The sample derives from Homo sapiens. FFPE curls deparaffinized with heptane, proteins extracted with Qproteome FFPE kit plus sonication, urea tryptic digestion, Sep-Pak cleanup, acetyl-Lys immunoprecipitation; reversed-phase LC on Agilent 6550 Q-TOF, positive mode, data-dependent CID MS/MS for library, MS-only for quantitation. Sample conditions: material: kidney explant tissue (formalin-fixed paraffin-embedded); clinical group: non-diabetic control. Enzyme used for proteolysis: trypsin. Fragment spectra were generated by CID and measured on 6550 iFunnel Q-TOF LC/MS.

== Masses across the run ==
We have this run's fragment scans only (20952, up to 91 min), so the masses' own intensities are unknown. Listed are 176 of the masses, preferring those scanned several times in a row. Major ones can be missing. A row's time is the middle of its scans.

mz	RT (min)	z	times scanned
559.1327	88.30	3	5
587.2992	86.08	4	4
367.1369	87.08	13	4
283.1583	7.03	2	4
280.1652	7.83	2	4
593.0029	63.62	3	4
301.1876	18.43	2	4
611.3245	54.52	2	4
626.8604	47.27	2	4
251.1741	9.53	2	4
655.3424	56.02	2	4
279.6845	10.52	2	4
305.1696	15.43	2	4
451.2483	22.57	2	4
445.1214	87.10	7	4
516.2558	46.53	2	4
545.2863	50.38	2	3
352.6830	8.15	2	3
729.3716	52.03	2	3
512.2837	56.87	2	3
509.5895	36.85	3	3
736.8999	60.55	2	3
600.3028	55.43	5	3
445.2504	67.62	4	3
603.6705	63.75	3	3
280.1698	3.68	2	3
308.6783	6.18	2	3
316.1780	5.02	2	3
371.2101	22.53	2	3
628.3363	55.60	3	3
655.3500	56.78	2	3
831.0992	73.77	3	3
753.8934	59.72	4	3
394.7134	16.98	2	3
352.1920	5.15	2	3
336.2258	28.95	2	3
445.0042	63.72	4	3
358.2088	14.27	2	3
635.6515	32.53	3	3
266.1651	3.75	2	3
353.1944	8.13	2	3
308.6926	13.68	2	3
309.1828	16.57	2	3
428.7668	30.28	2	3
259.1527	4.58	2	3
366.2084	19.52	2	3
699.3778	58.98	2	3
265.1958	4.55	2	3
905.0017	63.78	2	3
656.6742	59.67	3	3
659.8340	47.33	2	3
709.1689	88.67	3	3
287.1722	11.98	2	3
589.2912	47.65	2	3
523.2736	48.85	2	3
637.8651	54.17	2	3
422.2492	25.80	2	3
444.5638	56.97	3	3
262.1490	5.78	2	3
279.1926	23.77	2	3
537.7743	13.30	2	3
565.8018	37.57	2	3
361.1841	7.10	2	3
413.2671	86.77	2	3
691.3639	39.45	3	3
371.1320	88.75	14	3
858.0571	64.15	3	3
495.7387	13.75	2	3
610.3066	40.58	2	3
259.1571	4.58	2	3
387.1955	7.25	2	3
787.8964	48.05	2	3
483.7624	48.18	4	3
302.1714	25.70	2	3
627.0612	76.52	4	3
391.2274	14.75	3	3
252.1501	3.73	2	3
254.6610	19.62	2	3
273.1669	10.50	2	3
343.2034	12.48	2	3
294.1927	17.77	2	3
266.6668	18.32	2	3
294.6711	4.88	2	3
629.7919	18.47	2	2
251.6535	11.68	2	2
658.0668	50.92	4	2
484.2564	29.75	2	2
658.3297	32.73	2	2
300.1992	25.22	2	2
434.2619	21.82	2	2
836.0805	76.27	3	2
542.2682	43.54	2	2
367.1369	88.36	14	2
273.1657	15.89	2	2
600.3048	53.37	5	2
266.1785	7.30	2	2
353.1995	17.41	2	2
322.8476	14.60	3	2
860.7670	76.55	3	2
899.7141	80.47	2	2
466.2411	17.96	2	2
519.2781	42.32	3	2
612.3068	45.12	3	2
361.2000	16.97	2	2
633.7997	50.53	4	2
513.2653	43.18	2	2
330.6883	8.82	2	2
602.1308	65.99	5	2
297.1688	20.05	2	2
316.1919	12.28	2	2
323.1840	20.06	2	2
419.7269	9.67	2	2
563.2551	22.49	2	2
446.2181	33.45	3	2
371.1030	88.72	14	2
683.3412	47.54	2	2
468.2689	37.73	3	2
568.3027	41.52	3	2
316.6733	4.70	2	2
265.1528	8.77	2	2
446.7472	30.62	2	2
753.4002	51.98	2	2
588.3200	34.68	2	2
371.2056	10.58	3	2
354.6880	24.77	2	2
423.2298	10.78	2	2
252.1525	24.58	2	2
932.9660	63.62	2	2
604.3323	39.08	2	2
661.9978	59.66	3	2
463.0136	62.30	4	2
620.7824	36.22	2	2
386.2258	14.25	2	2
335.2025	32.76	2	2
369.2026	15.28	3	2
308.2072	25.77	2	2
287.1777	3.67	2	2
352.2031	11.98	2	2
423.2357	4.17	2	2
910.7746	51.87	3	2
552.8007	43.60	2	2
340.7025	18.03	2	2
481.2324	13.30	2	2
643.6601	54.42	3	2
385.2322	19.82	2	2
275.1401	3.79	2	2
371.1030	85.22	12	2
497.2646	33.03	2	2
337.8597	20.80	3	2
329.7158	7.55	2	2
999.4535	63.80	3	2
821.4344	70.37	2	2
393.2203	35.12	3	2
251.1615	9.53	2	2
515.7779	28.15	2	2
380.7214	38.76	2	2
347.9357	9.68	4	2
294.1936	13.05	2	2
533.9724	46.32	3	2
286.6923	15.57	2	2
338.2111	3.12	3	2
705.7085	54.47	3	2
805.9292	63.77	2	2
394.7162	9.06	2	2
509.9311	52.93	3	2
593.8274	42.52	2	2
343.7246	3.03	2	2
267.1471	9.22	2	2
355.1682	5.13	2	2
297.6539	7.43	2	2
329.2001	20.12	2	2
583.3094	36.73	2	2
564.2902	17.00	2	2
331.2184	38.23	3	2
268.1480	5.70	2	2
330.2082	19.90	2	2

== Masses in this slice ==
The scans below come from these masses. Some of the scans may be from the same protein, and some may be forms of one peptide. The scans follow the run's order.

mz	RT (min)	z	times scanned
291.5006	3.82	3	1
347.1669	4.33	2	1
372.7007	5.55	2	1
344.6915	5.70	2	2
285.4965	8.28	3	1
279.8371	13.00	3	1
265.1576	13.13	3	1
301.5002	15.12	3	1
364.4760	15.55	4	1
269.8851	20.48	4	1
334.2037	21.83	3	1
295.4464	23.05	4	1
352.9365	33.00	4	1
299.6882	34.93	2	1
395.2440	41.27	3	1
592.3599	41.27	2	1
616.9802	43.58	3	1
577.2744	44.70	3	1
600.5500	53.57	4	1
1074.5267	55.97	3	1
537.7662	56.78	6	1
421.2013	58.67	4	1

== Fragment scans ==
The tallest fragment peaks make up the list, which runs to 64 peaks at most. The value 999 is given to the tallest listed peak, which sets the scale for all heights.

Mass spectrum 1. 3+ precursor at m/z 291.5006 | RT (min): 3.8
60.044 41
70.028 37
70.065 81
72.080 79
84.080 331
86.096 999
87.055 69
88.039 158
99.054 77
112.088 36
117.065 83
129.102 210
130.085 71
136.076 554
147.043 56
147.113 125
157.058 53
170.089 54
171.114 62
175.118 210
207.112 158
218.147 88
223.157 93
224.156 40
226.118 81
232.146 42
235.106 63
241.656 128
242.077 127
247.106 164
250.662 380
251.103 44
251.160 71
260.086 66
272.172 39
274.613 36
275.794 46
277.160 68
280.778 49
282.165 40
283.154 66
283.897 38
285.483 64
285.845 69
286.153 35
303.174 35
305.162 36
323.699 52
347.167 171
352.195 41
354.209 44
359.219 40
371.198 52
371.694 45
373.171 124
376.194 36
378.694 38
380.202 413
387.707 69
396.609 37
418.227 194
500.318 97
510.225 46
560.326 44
Likeliest peptide: LGSDPQKK
Estimated confidence: 85%
Alternative assignments: something unlisted [15%]
Source protein: Cytosolic non-specific dipeptidase (CNDP2, Q96KP4)
Peak assignments:
imm. L/I	86.096
y7++	380.202
y4++	250.662
imm. K-NH3	84.080
y1-H2O+	129.102
imm. D	88.039
GSD-H2O internal	242.077
y1+	147.113
b4+	373.171
y4+	500.318
imm. P	70.065
y1-NH3+	130.085
GSD internal	260.086
b2+	171.114
y7-H2O++	371.198
imm. S	60.044

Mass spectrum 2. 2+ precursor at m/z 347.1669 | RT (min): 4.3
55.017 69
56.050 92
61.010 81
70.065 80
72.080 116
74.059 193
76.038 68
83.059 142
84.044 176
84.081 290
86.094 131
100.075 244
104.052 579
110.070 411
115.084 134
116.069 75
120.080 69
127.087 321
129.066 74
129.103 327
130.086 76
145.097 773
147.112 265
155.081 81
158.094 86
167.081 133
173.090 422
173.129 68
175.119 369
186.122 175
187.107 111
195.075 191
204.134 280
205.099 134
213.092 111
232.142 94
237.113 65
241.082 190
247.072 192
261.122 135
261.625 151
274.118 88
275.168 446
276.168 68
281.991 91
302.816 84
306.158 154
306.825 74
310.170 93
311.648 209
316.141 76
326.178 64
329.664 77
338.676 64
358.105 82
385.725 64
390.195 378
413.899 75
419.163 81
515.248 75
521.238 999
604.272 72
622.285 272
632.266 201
Likeliest peptide: ATMDAGK
Estimated confidence: 99%
Source protein: Adenylate kinase 2, mitochondrial (AK2, P54819)
Peak assignments:
y5+	521.238
a2+	145.097
imm. M	104.052
y3+	275.168
b2+	173.090
y4+	390.195
y1-H2O+	129.103
imm. K-NH3	84.081
y2+	204.134
y6+	622.285
y1+	147.112
y6++	311.648
imm. T	74.059
MD internal	247.072
y2-H2O+	186.122
y5++	261.122
y2-NH3+	187.107
b2-H2O+	155.081
b4+	419.163
y1-NH3+	130.086
AG internal	129.066
y6-H2O+	604.272

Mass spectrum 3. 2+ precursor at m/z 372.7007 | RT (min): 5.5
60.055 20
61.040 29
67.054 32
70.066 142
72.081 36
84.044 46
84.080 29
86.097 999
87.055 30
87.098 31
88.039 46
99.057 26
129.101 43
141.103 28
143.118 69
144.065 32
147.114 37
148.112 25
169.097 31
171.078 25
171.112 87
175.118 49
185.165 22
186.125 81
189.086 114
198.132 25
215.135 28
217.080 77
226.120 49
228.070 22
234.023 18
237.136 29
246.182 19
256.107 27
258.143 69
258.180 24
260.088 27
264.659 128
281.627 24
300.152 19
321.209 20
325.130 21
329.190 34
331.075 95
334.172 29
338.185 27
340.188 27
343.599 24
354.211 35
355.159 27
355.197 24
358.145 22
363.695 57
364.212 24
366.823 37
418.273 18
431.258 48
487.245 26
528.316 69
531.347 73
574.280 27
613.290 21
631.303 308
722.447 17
Likeliest peptide: LGSDPQK
Estimated confidence: 90%
Source protein: Cytosolic non-specific dipeptidase (CNDP2, Q96KP4)
Peak assignments:
imm. L/I	86.097
y6+	631.303
imm. P	70.066
b2+	171.112
a2+	143.118
b3+	258.143
p-H2O++	363.695
PQ internal	226.120
imm. Q-NH3	84.044
imm. D	88.039
y1-H2O+	129.101
y1+	147.114
y3-H2O+	354.211
imm. K-NH3	84.080
b4-H2O+	355.159
GSD internal	260.088
y5+	574.280
y4+	487.245
y3-NH3+	355.197
y6-H2O+	613.290

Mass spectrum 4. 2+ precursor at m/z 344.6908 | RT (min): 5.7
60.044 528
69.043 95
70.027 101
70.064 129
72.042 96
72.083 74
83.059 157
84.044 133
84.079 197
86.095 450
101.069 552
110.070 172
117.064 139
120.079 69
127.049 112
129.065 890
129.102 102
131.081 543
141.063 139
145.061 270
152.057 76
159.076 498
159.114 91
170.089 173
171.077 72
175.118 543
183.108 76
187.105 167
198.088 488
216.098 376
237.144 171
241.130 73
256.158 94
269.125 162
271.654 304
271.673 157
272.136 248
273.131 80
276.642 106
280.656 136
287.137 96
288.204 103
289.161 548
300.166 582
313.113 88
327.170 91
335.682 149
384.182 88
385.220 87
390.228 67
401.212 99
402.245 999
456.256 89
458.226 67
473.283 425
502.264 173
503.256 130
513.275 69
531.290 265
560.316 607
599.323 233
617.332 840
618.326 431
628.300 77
Likeliest peptide: AGSALNR
Estimated confidence: 99%
Source protein: Aconitate hydratase, mitochondrial (ACO2, Q99798)
Peak assignments:
y3+	402.245
b2+	129.065
y6+	617.332
y5+	560.316
y6-H2O++	300.166
a2+	101.069
y2+	289.161
SA-CO internal	131.081
y1+	175.118
imm. S	60.044
SA internal	159.076
b3-H2O+	198.088
imm. L/I	86.095
y4+	473.283
b3+	216.098
y5-H2O++	271.654
GS internal	145.061
y2-NH3+	272.136
y6-H2O+	599.323
y4++	237.144
b4-H2O+	269.125
p-H2O++	335.682
GS-CO internal	117.064
y5++	280.656
GS-H2O internal	127.049
b4+	287.137
y4-NH3+	456.256
y3-NH3+	385.220

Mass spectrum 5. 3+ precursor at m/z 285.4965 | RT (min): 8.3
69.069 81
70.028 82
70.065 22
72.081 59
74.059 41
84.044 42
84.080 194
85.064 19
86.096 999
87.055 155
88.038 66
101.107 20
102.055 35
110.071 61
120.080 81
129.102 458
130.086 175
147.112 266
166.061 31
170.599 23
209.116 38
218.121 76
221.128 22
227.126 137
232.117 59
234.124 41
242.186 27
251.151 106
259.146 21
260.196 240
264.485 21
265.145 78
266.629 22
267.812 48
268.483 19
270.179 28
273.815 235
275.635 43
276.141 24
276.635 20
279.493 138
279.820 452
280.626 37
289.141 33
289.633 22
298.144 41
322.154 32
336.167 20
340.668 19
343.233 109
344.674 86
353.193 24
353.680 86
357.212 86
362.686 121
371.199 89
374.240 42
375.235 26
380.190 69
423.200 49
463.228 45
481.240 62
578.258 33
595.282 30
Likeliest peptide: IHETNLK
Estimated confidence: 99%
Source protein: Aconitate hydratase, mitochondrial (ACO2, Q99798)
Peak assignments:
imm. L/I	86.096
y1-H2O+	129.102
p-NH3+++	279.820
y1+	147.112
y2+	260.196
imm. K-NH3	84.080
y1-NH3+	130.086
imm. N	87.055
p-H2O+++	279.493
y6-NH3++	362.686
b2+	251.151
y6++	371.199
y3-NH3+	357.212
b3+	380.190
b4+	481.240
imm. H	110.071
b4-H2O++	232.117
b4-H2O+	463.228
imm. E-H2O	84.044
y3+	374.240
y1++	74.059
b5++	298.144
imm. E	102.055
b5-H2O++	289.141
b5-NH3+	578.258
b5+	595.282
y2-H2O+	242.186
b5-NH3++	289.633
imm. K	101.107

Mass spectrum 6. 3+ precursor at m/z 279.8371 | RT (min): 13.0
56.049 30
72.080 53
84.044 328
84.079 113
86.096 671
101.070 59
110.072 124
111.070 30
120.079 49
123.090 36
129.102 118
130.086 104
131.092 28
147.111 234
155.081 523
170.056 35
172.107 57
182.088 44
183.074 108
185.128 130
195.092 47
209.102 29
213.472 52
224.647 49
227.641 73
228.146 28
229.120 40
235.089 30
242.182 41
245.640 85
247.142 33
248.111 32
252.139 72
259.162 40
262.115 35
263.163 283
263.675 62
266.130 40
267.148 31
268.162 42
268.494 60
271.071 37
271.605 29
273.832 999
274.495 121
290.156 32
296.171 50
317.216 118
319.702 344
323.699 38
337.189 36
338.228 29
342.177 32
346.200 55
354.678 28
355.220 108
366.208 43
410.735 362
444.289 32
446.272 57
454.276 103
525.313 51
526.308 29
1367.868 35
Likeliest peptide: QALAHGLK
Estimated confidence: 99%
Source protein: Aconitate hydratase, mitochondrial (ACO2, Q99798)
Peak assignments:
p-H2O+++	273.832
imm. L/I	86.096
y6++	319.702
imm. Q-NH3	84.044
y5++	263.163
y1+	147.111
AL internal	185.128
imm. H	110.072
y3+	317.216
y1-H2O+	129.102
imm. K-NH3	84.079
b2-NH3+	183.074
y7++	355.220
y1-NH3+	130.086
y4+	454.276
y4++	227.641
b5-H2O++	252.139
a1+	101.070
a2+	172.107
b7++	346.200
y6+++	213.472
y5+	525.313
b4-H2O+	366.208
b7-H2O++	337.189
AH internal	209.102

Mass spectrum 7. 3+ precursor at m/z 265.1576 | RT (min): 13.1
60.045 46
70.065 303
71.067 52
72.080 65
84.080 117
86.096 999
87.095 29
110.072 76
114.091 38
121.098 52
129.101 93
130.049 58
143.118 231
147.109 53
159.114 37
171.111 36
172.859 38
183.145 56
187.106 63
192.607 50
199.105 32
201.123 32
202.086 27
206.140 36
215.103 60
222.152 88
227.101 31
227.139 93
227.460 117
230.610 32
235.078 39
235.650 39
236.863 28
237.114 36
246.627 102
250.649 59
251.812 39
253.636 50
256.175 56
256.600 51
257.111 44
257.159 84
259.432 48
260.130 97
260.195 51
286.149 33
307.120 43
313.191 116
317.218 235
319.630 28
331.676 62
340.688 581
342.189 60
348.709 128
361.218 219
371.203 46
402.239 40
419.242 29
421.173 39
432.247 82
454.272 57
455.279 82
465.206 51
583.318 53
Likeliest peptide: LPEGHLK
Estimated confidence: 90%
Source protein: Heat shock 70 kDa protein 12A (HSPA12A, O43301)
Peak assignments:
imm. L/I	86.096
y6++	340.688
imm. P	70.065
y6+++	227.460
imm. K-NH3	84.080
y1-H2O+	129.101
imm. H	110.072
y4+	454.272
y5+	583.318
imm. P isotope	71.067
y2+	260.195

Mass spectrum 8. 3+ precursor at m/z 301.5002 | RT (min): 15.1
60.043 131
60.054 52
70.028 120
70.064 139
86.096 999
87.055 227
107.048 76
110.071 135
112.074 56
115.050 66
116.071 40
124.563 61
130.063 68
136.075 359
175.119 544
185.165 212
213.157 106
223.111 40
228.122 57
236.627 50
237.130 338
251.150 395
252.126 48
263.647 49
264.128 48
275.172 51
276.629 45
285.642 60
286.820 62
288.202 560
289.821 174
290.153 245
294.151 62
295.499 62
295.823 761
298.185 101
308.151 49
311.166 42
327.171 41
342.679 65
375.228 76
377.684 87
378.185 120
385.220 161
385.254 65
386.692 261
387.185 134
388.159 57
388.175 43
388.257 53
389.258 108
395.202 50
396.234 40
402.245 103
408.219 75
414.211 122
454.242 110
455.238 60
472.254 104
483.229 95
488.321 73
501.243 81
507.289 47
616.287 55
Likeliest peptide: LHYSNIR
Estimated confidence: 99%
Source protein: Glutathione S-transferase A2 (GSTA2, P09210)
Peak assignments:
imm. L/I	86.096
p-NH3+++	295.823
y2+	288.202
y1+	175.119
b2+	251.150
imm. Y	136.075
y6-NH3++	386.692
imm. N	87.055
y3-NH3+	385.220
imm. H	110.071
imm. S	60.043
b3+	414.211
y4-NH3+	472.254
y3+	402.245
b4-H2O+	483.229
b4+	501.243
p-H2O+++	295.499
HYS internal	388.159
y6++	395.202
y4-NH3++	236.627

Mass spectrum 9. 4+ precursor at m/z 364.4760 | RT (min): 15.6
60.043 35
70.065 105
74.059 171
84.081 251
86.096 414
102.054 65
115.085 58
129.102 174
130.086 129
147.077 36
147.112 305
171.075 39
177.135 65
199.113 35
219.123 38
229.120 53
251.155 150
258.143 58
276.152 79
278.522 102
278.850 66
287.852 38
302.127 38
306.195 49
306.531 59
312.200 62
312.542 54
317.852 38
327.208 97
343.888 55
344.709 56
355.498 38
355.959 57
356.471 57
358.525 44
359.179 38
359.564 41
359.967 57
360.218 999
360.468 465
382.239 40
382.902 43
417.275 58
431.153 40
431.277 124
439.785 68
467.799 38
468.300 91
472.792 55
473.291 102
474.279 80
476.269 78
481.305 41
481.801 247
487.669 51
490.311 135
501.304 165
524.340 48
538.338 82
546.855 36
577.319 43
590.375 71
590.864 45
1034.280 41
Likeliest peptide: KRLNRPLTLSEK
Estimated confidence: 90%
Source protein: Aconitate hydratase, mitochondrial (ACO2, Q99798)
Peak assignments:
p-NH3++++	360.218
p-NH3++++ isotope	360.468
imm. L/I	86.096
y1+	147.112
imm. K-NH3	84.081
b8-NH3++	481.801
y1-H2O+	129.102
y1++	74.059
b8++	490.311
y1-NH3+	130.086
b7-NH3++	431.277
imm. P	70.065
b8+++	327.208
b9-NH3++	538.338
y2+	276.152
y4+	476.269
b10++	590.375
b7++	439.785
imm. E	102.054
y2-H2O+	258.143
p-H2O++++	359.967
y5+	577.319
b8-H2O++	481.305
b9++	546.855
imm. S	60.043

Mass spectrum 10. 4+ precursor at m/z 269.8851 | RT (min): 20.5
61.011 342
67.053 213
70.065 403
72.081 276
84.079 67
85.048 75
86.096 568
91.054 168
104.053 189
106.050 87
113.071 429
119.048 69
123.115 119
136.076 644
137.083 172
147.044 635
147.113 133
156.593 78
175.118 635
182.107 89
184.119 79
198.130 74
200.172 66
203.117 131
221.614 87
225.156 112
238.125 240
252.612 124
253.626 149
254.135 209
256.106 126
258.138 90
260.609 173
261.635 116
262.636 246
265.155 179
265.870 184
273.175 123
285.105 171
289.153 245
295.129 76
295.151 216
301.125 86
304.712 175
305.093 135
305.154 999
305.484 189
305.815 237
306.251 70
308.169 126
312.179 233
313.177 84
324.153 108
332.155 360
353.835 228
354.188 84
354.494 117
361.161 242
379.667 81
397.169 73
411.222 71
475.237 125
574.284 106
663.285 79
Likeliest peptide: YHLGMYHR
Estimated confidence: 90%
Source protein: 2-oxoglutarate dehydrogenase complex component E1 (OGDH, Q02218)
Peak assignments:
y7+++	305.154
imm. Y	136.076
y1+	175.118
imm. L/I	86.096
y5++	332.155
y3++	238.125
y2+	312.179
y2-NH3+	295.151
imm. M	104.053
y3+	475.237
b2+	301.125
y2++	156.593
y4-NH3++	295.129

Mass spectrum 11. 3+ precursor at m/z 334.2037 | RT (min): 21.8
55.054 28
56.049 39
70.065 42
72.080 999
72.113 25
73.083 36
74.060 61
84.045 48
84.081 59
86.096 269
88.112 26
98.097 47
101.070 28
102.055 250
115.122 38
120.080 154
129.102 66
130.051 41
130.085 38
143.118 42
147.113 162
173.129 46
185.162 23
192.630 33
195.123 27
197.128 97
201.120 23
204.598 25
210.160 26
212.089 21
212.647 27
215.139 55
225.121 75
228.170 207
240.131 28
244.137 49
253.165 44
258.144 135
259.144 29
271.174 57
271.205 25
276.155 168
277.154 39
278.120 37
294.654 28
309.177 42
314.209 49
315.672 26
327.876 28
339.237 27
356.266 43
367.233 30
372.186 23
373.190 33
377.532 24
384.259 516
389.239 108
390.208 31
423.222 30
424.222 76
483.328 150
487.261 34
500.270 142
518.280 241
Likeliest peptide: K(+14.02)QLVEIEK
Estimated confidence: 90%
Source protein: Haptoglobin (HP, P00738) (or a close relative)
Peak assignments:
imm. V	72.080
b3+	384.259
imm. L/I	86.096
imm. E	102.055
y4+	518.280
y2+	276.155
y1+	147.113
b4+	483.328
y4-H2O+	500.270
y2-H2O+	258.144
y3+	389.239
y1-H2O+	129.102
y1++	74.060
imm. K-NH3	84.081
b2+	271.174
imm. E-H2O	84.045
b2-H2O+	253.165
a3+	356.266
y5++	309.177
a1+	115.122
y1-NH3+	130.085
imm. V isotope	73.083
b3++	192.630
b3-NH3+	367.233
imm. Q	101.070
y3++	195.123

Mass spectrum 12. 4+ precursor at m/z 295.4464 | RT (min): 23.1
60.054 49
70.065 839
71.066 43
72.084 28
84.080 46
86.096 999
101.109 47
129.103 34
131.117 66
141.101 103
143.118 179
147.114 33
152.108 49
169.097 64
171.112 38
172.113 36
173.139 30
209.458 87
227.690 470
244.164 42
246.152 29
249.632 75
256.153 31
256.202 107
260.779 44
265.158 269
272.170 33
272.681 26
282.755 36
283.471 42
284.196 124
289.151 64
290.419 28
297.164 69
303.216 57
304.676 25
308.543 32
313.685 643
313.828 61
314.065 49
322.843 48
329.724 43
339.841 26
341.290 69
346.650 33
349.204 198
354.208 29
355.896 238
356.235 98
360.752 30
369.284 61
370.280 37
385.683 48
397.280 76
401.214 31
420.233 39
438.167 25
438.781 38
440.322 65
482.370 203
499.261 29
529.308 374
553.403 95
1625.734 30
Likeliest peptide: IK(+14.02)IIAPPERK
Estimated confidence: 90%
Source protein: Actin, cytoplasmic 2 (ACTG1, P63261) (or a close relative)
Peak assignments:
imm. L/I	86.096
imm. P	70.065
y5++	313.685
y4+	529.308
y4++	265.158
y9+++	355.896
b4+	482.370
y6++	349.204
b2+	256.202
AP-CO internal	141.101
b5+	553.403
y5+++	209.458
a3+	341.290
K(+14.02)IIA internal	440.322
AP internal	169.097
b3+	369.284
y2+	303.216
y2++	152.108
imm. K	101.109
imm. K-NH3	84.080
b8++	438.781
y1-H2O+	129.103
y1+	147.114
y4-H2O++	256.153
y5-H2O++	304.676

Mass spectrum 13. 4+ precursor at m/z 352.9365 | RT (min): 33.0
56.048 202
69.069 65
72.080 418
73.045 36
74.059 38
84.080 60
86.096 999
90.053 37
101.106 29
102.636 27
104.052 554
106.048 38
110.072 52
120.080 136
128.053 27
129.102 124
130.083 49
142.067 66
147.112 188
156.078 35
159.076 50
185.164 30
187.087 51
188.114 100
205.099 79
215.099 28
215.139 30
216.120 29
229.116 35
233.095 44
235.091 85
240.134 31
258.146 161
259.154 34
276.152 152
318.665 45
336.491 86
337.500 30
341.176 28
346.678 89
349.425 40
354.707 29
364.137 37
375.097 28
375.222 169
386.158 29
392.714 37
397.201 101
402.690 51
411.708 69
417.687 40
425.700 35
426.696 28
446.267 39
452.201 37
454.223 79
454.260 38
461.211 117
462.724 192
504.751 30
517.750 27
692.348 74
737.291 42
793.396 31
Likeliest peptide: EHHFEGIALVEK
Estimated confidence: 99%
Source protein: Aldo-keto reductase family 7 member A3 (AKR7A3, O95154) (or a close relative)
Peak assignments:
imm. L/I	86.096
imm. V	72.080
y1+	147.112
y3+	375.222
y2-H2O+	258.146
y2+	276.152
imm. F	120.080
y1-H2O+	129.102
b8++	461.211
y3++	188.114
imm. K-NH3	84.080
imm. H	110.072
y1-NH3+	130.083
b6+	737.291
y1++	74.059
b8-H2O++	452.201
VE internal	229.116
b7++	425.700
b3-H2O+	386.158
imm. K	101.106
b9++	517.750

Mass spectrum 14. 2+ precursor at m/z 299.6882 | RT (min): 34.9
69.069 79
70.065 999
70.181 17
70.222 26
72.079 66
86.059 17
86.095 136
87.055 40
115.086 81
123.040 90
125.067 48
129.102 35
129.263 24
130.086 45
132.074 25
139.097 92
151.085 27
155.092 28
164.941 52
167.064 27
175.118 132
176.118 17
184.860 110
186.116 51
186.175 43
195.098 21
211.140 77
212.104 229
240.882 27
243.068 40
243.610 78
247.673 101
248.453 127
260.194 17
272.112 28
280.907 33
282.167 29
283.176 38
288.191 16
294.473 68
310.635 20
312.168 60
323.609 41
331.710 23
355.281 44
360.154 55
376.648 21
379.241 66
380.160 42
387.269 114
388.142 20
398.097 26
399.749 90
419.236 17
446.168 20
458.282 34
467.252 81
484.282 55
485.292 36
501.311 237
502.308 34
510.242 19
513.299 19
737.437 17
Likeliest peptide: no reliable match

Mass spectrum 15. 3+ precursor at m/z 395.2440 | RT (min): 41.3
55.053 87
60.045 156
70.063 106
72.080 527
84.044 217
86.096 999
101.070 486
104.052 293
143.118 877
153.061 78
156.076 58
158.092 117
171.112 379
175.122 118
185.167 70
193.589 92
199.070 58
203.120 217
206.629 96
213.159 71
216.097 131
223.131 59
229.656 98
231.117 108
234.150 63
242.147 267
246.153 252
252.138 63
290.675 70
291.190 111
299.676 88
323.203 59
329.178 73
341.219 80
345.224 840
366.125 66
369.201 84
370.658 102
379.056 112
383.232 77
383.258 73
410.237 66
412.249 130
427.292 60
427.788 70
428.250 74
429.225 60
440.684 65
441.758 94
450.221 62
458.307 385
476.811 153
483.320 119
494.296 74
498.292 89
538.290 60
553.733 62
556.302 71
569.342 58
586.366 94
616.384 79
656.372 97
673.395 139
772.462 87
Likeliest peptide: AVIQVSQIVAR
Estimated confidence: 99%
Source protein: L-xylulose reductase (DCXR, Q7Z4W1)
Peak assignments:
imm. L/I	86.096
a2+	143.118
y3+	345.224
imm. V	72.080
imm. Q	101.070
y4+	458.307
b2+	171.112
IQ internal	242.147
y2+	246.153
imm. Q-NH3	84.044
imm. S	60.045
y6+	673.395
SQ internal	216.097
b4+	412.249
y1+	175.122
y1-NH3+	158.092
y4++	229.656
y6-NH3+	656.372
y5+	586.366
y8-H2O++	441.758
y9-H2O++	498.292
y7+	772.462
VIQ internal	341.219
IQVS internal	428.250
b5-NH3+	494.296
SQI internal	329.178
VI internal	213.159
y5-NH3+	569.342

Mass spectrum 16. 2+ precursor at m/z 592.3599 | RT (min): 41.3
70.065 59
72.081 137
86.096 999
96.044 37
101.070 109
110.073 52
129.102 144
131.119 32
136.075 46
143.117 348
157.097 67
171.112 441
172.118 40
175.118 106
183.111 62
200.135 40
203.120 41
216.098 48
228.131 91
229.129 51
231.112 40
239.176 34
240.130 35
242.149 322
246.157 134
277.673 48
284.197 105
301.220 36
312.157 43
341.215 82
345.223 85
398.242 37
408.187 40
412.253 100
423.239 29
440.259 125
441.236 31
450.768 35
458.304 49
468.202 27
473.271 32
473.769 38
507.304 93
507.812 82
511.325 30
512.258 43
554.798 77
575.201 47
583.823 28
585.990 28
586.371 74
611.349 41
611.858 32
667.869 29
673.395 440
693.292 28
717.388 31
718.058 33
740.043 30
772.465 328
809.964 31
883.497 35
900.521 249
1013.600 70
Same neutral mass as scan 15, at another charge and at about the same time. The peaks in common include that scan's b4+, y1+, y2+, y3+, y4+, y5+, y6+ and y7+.
Likeliest peptide: AVIQVSQIVAR
Estimated confidence: 99%
Source protein: L-xylulose reductase (DCXR, Q7Z4W1)
Peak assignments:
imm. L/I	86.096
b2+	171.112
y6+	673.395
a2+	143.117
y7+	772.465
IQ internal	242.149
y8+	900.521
imm. V	72.081
y2+	246.157
imm. Q	101.070
y1+	175.118
b3+	284.197
b4+	412.253
y9++	507.304
y3+	345.223
VIQ internal	341.215
y5+	586.371
y9+	1013.600
y2-NH3+	229.129
y4+	458.304
SQ internal	216.098
b2+ isotope	172.118
y8-NH3+	883.497
y8++	450.768
b5+	511.325

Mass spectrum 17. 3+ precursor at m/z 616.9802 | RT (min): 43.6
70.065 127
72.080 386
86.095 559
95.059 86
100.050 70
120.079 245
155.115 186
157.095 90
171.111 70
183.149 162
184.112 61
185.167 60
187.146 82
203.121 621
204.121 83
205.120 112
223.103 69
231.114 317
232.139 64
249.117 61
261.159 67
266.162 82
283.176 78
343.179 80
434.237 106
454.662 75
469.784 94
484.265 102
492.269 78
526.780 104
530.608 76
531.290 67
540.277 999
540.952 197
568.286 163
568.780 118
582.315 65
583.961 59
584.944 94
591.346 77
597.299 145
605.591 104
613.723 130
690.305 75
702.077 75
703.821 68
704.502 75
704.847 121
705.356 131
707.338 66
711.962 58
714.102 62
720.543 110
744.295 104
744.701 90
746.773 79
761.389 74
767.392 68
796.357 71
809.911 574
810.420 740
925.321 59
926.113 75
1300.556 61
Likeliest peptide: VMPIC(+57.02)LPSK(+14.02)DYAEVGR
Estimated confidence: 30%
Alternative assignments: VMPIC(+57.02)LPSKD(+14.02)YAEVGR [5%]; something unlisted [65%]
Localization is not certain.
Source protein: Haptoglobin (HP, P00738), if the peptide is right
Peak assignments (top candidate):
y14+++	540.277
a2+	203.121
y14++	809.911
imm. L/I	86.095
imm. V	72.080
b2+	231.114
y10++	568.286
imm. P	70.065
y12++	704.847
y13++	761.389
y5+	531.290
y2+	232.139
y15+++	583.961

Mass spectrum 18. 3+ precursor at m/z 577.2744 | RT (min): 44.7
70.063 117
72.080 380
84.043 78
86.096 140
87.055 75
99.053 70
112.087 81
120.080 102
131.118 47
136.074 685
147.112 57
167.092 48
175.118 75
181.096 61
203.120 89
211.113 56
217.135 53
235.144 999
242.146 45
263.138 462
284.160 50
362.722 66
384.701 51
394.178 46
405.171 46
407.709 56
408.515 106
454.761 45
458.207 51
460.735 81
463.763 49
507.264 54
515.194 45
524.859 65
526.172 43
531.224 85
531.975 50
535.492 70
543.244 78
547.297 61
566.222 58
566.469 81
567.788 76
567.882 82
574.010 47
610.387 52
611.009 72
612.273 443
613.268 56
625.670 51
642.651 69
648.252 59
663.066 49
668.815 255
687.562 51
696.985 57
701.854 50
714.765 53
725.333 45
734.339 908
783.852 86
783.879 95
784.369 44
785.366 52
Likeliest peptide: unknown

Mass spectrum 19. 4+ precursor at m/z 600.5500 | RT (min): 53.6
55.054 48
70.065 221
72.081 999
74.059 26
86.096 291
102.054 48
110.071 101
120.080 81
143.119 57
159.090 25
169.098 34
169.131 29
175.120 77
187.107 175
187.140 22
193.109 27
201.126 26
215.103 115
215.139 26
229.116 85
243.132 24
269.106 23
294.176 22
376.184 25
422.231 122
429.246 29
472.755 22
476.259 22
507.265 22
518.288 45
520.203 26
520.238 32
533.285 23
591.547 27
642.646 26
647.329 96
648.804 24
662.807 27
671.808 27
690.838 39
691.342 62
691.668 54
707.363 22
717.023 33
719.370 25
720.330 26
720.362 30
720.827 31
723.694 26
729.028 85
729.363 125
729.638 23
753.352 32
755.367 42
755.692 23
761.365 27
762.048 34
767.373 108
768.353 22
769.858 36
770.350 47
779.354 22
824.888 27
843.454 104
Likeliest peptide: VDLFYLHMPDHSTPVEETLR
Estimated confidence: 99%
Source protein: Aldo-keto reductase family 7 member A3 (AKR7A3, O95154)
Peak assignments:
imm. V	72.081
imm. L/I	86.096
imm. P	70.065
a2+	187.107
y18+++ isotope	729.363
y7++	422.231
b2+	215.103
y19+++	767.373
y7+	843.454
imm. H	110.071
y5+	647.329
y18+++	729.028
DL internal	229.116
imm. F	120.080
y1+	175.120
y17+++	691.342
imm. E	102.054
y4+	518.288
y12++	690.838
b13-H2O++	769.858
y14++	824.888
TL internal	215.139
imm. T	74.059
DLF internal	376.184
HM internal	269.106
y9-H2O++	507.265
y8++	472.755

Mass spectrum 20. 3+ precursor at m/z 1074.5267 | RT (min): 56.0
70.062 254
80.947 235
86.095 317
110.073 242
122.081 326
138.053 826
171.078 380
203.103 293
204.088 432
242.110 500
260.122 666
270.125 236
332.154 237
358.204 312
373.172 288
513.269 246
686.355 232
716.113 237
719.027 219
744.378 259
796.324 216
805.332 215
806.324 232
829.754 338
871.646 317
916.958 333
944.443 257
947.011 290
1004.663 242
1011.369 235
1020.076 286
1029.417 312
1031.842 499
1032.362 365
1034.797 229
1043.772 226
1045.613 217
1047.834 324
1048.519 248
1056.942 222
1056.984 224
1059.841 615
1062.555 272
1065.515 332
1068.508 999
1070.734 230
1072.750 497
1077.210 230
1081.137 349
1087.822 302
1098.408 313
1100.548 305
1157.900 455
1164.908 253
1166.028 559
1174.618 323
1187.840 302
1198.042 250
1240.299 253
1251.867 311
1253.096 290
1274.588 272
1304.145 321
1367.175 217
Likeliest peptide: not identified

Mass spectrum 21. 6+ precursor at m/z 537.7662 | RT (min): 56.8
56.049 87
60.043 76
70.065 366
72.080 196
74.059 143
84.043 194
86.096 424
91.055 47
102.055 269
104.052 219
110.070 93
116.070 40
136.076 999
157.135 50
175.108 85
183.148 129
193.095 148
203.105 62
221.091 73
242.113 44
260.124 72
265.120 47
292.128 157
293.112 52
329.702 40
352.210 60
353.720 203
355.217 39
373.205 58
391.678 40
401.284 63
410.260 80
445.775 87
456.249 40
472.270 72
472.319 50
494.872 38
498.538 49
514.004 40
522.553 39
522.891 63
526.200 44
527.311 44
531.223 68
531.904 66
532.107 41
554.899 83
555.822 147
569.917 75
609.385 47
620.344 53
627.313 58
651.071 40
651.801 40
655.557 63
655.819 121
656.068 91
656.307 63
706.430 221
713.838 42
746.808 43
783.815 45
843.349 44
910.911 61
Likeliest peptide: TTGIVMDSGDGVTHTVPIYEGYALPHAILR and a potassium ion in place of a proton (+37.956 Da), position not fixed by the fragments
Estimated confidence: 40%
Alternative assignments: something unlisted [60%]
Source protein: Actin, cytoplasmic 2 (ACTG1, P63261) (or a close relative), if the peptide is right
Peak assignments:
imm. Y	136.076
imm. L/I	86.096
imm. P	70.065
imm. E	102.055
y6+	706.430
imm. M	104.052
y6++	353.720
imm. V	72.080
imm. E-H2O	84.043
GYA internal	292.128
GY-CO internal	193.095
y10++	555.822
a1+	74.059
imm. H	110.070
y8++	445.775
a2+	175.108
y7++	410.260
imm. S	60.043
GY internal	221.091
b5+	472.270
b3+	260.124
y3+	401.284
b2+	203.105
b4+	373.205
y11++	620.344
YE internal	293.112
y4+	472.319
y5+	609.385
b3-H2O+	242.113
y9++	527.311
b15-H2O++	746.808

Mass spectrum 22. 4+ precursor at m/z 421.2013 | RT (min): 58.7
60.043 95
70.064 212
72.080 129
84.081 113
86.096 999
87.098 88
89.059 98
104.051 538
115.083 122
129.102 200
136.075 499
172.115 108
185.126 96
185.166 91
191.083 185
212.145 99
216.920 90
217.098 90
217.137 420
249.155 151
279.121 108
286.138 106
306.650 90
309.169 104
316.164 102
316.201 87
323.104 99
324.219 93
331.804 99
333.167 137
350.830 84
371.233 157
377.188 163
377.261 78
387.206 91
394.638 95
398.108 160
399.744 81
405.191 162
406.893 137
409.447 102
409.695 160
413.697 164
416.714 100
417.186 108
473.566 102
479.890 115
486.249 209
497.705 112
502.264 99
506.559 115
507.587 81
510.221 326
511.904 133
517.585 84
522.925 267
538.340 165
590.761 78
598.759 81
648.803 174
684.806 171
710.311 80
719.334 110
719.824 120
Likeliest peptide: unassigned

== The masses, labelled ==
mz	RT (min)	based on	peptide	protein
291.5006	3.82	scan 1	LGSDPQKK	CNDP2
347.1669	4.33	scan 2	ATMDAGK	AK2
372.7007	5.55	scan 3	LGSDPQK	CNDP2
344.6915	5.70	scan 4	AGSALNR	ACO2
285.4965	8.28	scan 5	IHETNLK	ACO2
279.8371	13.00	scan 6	QALAHGLK	ACO2
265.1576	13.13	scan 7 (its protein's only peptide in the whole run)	LPEGHLK	HSPA12A (rests on one peptide)
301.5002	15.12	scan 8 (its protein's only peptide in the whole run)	LHYSNIR	GSTA2 (rests on one peptide)
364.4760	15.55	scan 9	KRLNRPLTLSEK	ACO2
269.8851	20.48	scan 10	YHLGMYHR	OGDH
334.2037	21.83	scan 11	K(+14.02)QLVEIEK	HP (or a close relative)
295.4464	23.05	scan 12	IK(+14.02)IIAPPERK	ACTG1 (or a close relative)
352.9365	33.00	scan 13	EHHFEGIALVEK	AKR7A3 (or a close relative)
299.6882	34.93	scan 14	not assigned	-
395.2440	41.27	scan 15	AVIQVSQIVAR	DCXR
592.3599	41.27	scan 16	AVIQVSQIVAR	DCXR
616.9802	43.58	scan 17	VMPIC(+57.02)LPSK(+14.02)DYAEVGR (only a guess)	HP, if the peptide is right
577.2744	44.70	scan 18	not assigned	-
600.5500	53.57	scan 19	VDLFYLHMPDHSTPVEETLR	AKR7A3
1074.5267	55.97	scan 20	not assigned	-
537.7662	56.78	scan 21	TTGIVMDSGDGVTHTVPIYEGYALPHAILR with a potassium ion in place of a proton (+37.956 Da); the site is not settled (only a guess)	ACTG1 (or a close relative), if the peptide is right
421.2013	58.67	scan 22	not assigned	-

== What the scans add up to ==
- Scans 1 and 3: 2 peptides of Cytosolic non-specific dipeptidase (CNDP2, Q96KP4). These scans cover residues 85-92 of its 475 residues.
- Scans 4, 5, 6 and 9: 4 peptides of Aconitate hydratase, mitochondrial (ACO2, Q99798). These scans cover residues 57-68, 402-409, 694-700 and 768-774 of its 780 residues.
- Scans 13 and 19: 2 peptides of Aldo-keto reductase family 7 member A3 (AKR7A3, O95154). These scans cover residues 107-126 and 239-250 of its 331 residues. 1 of the peptides could also come from a close relative.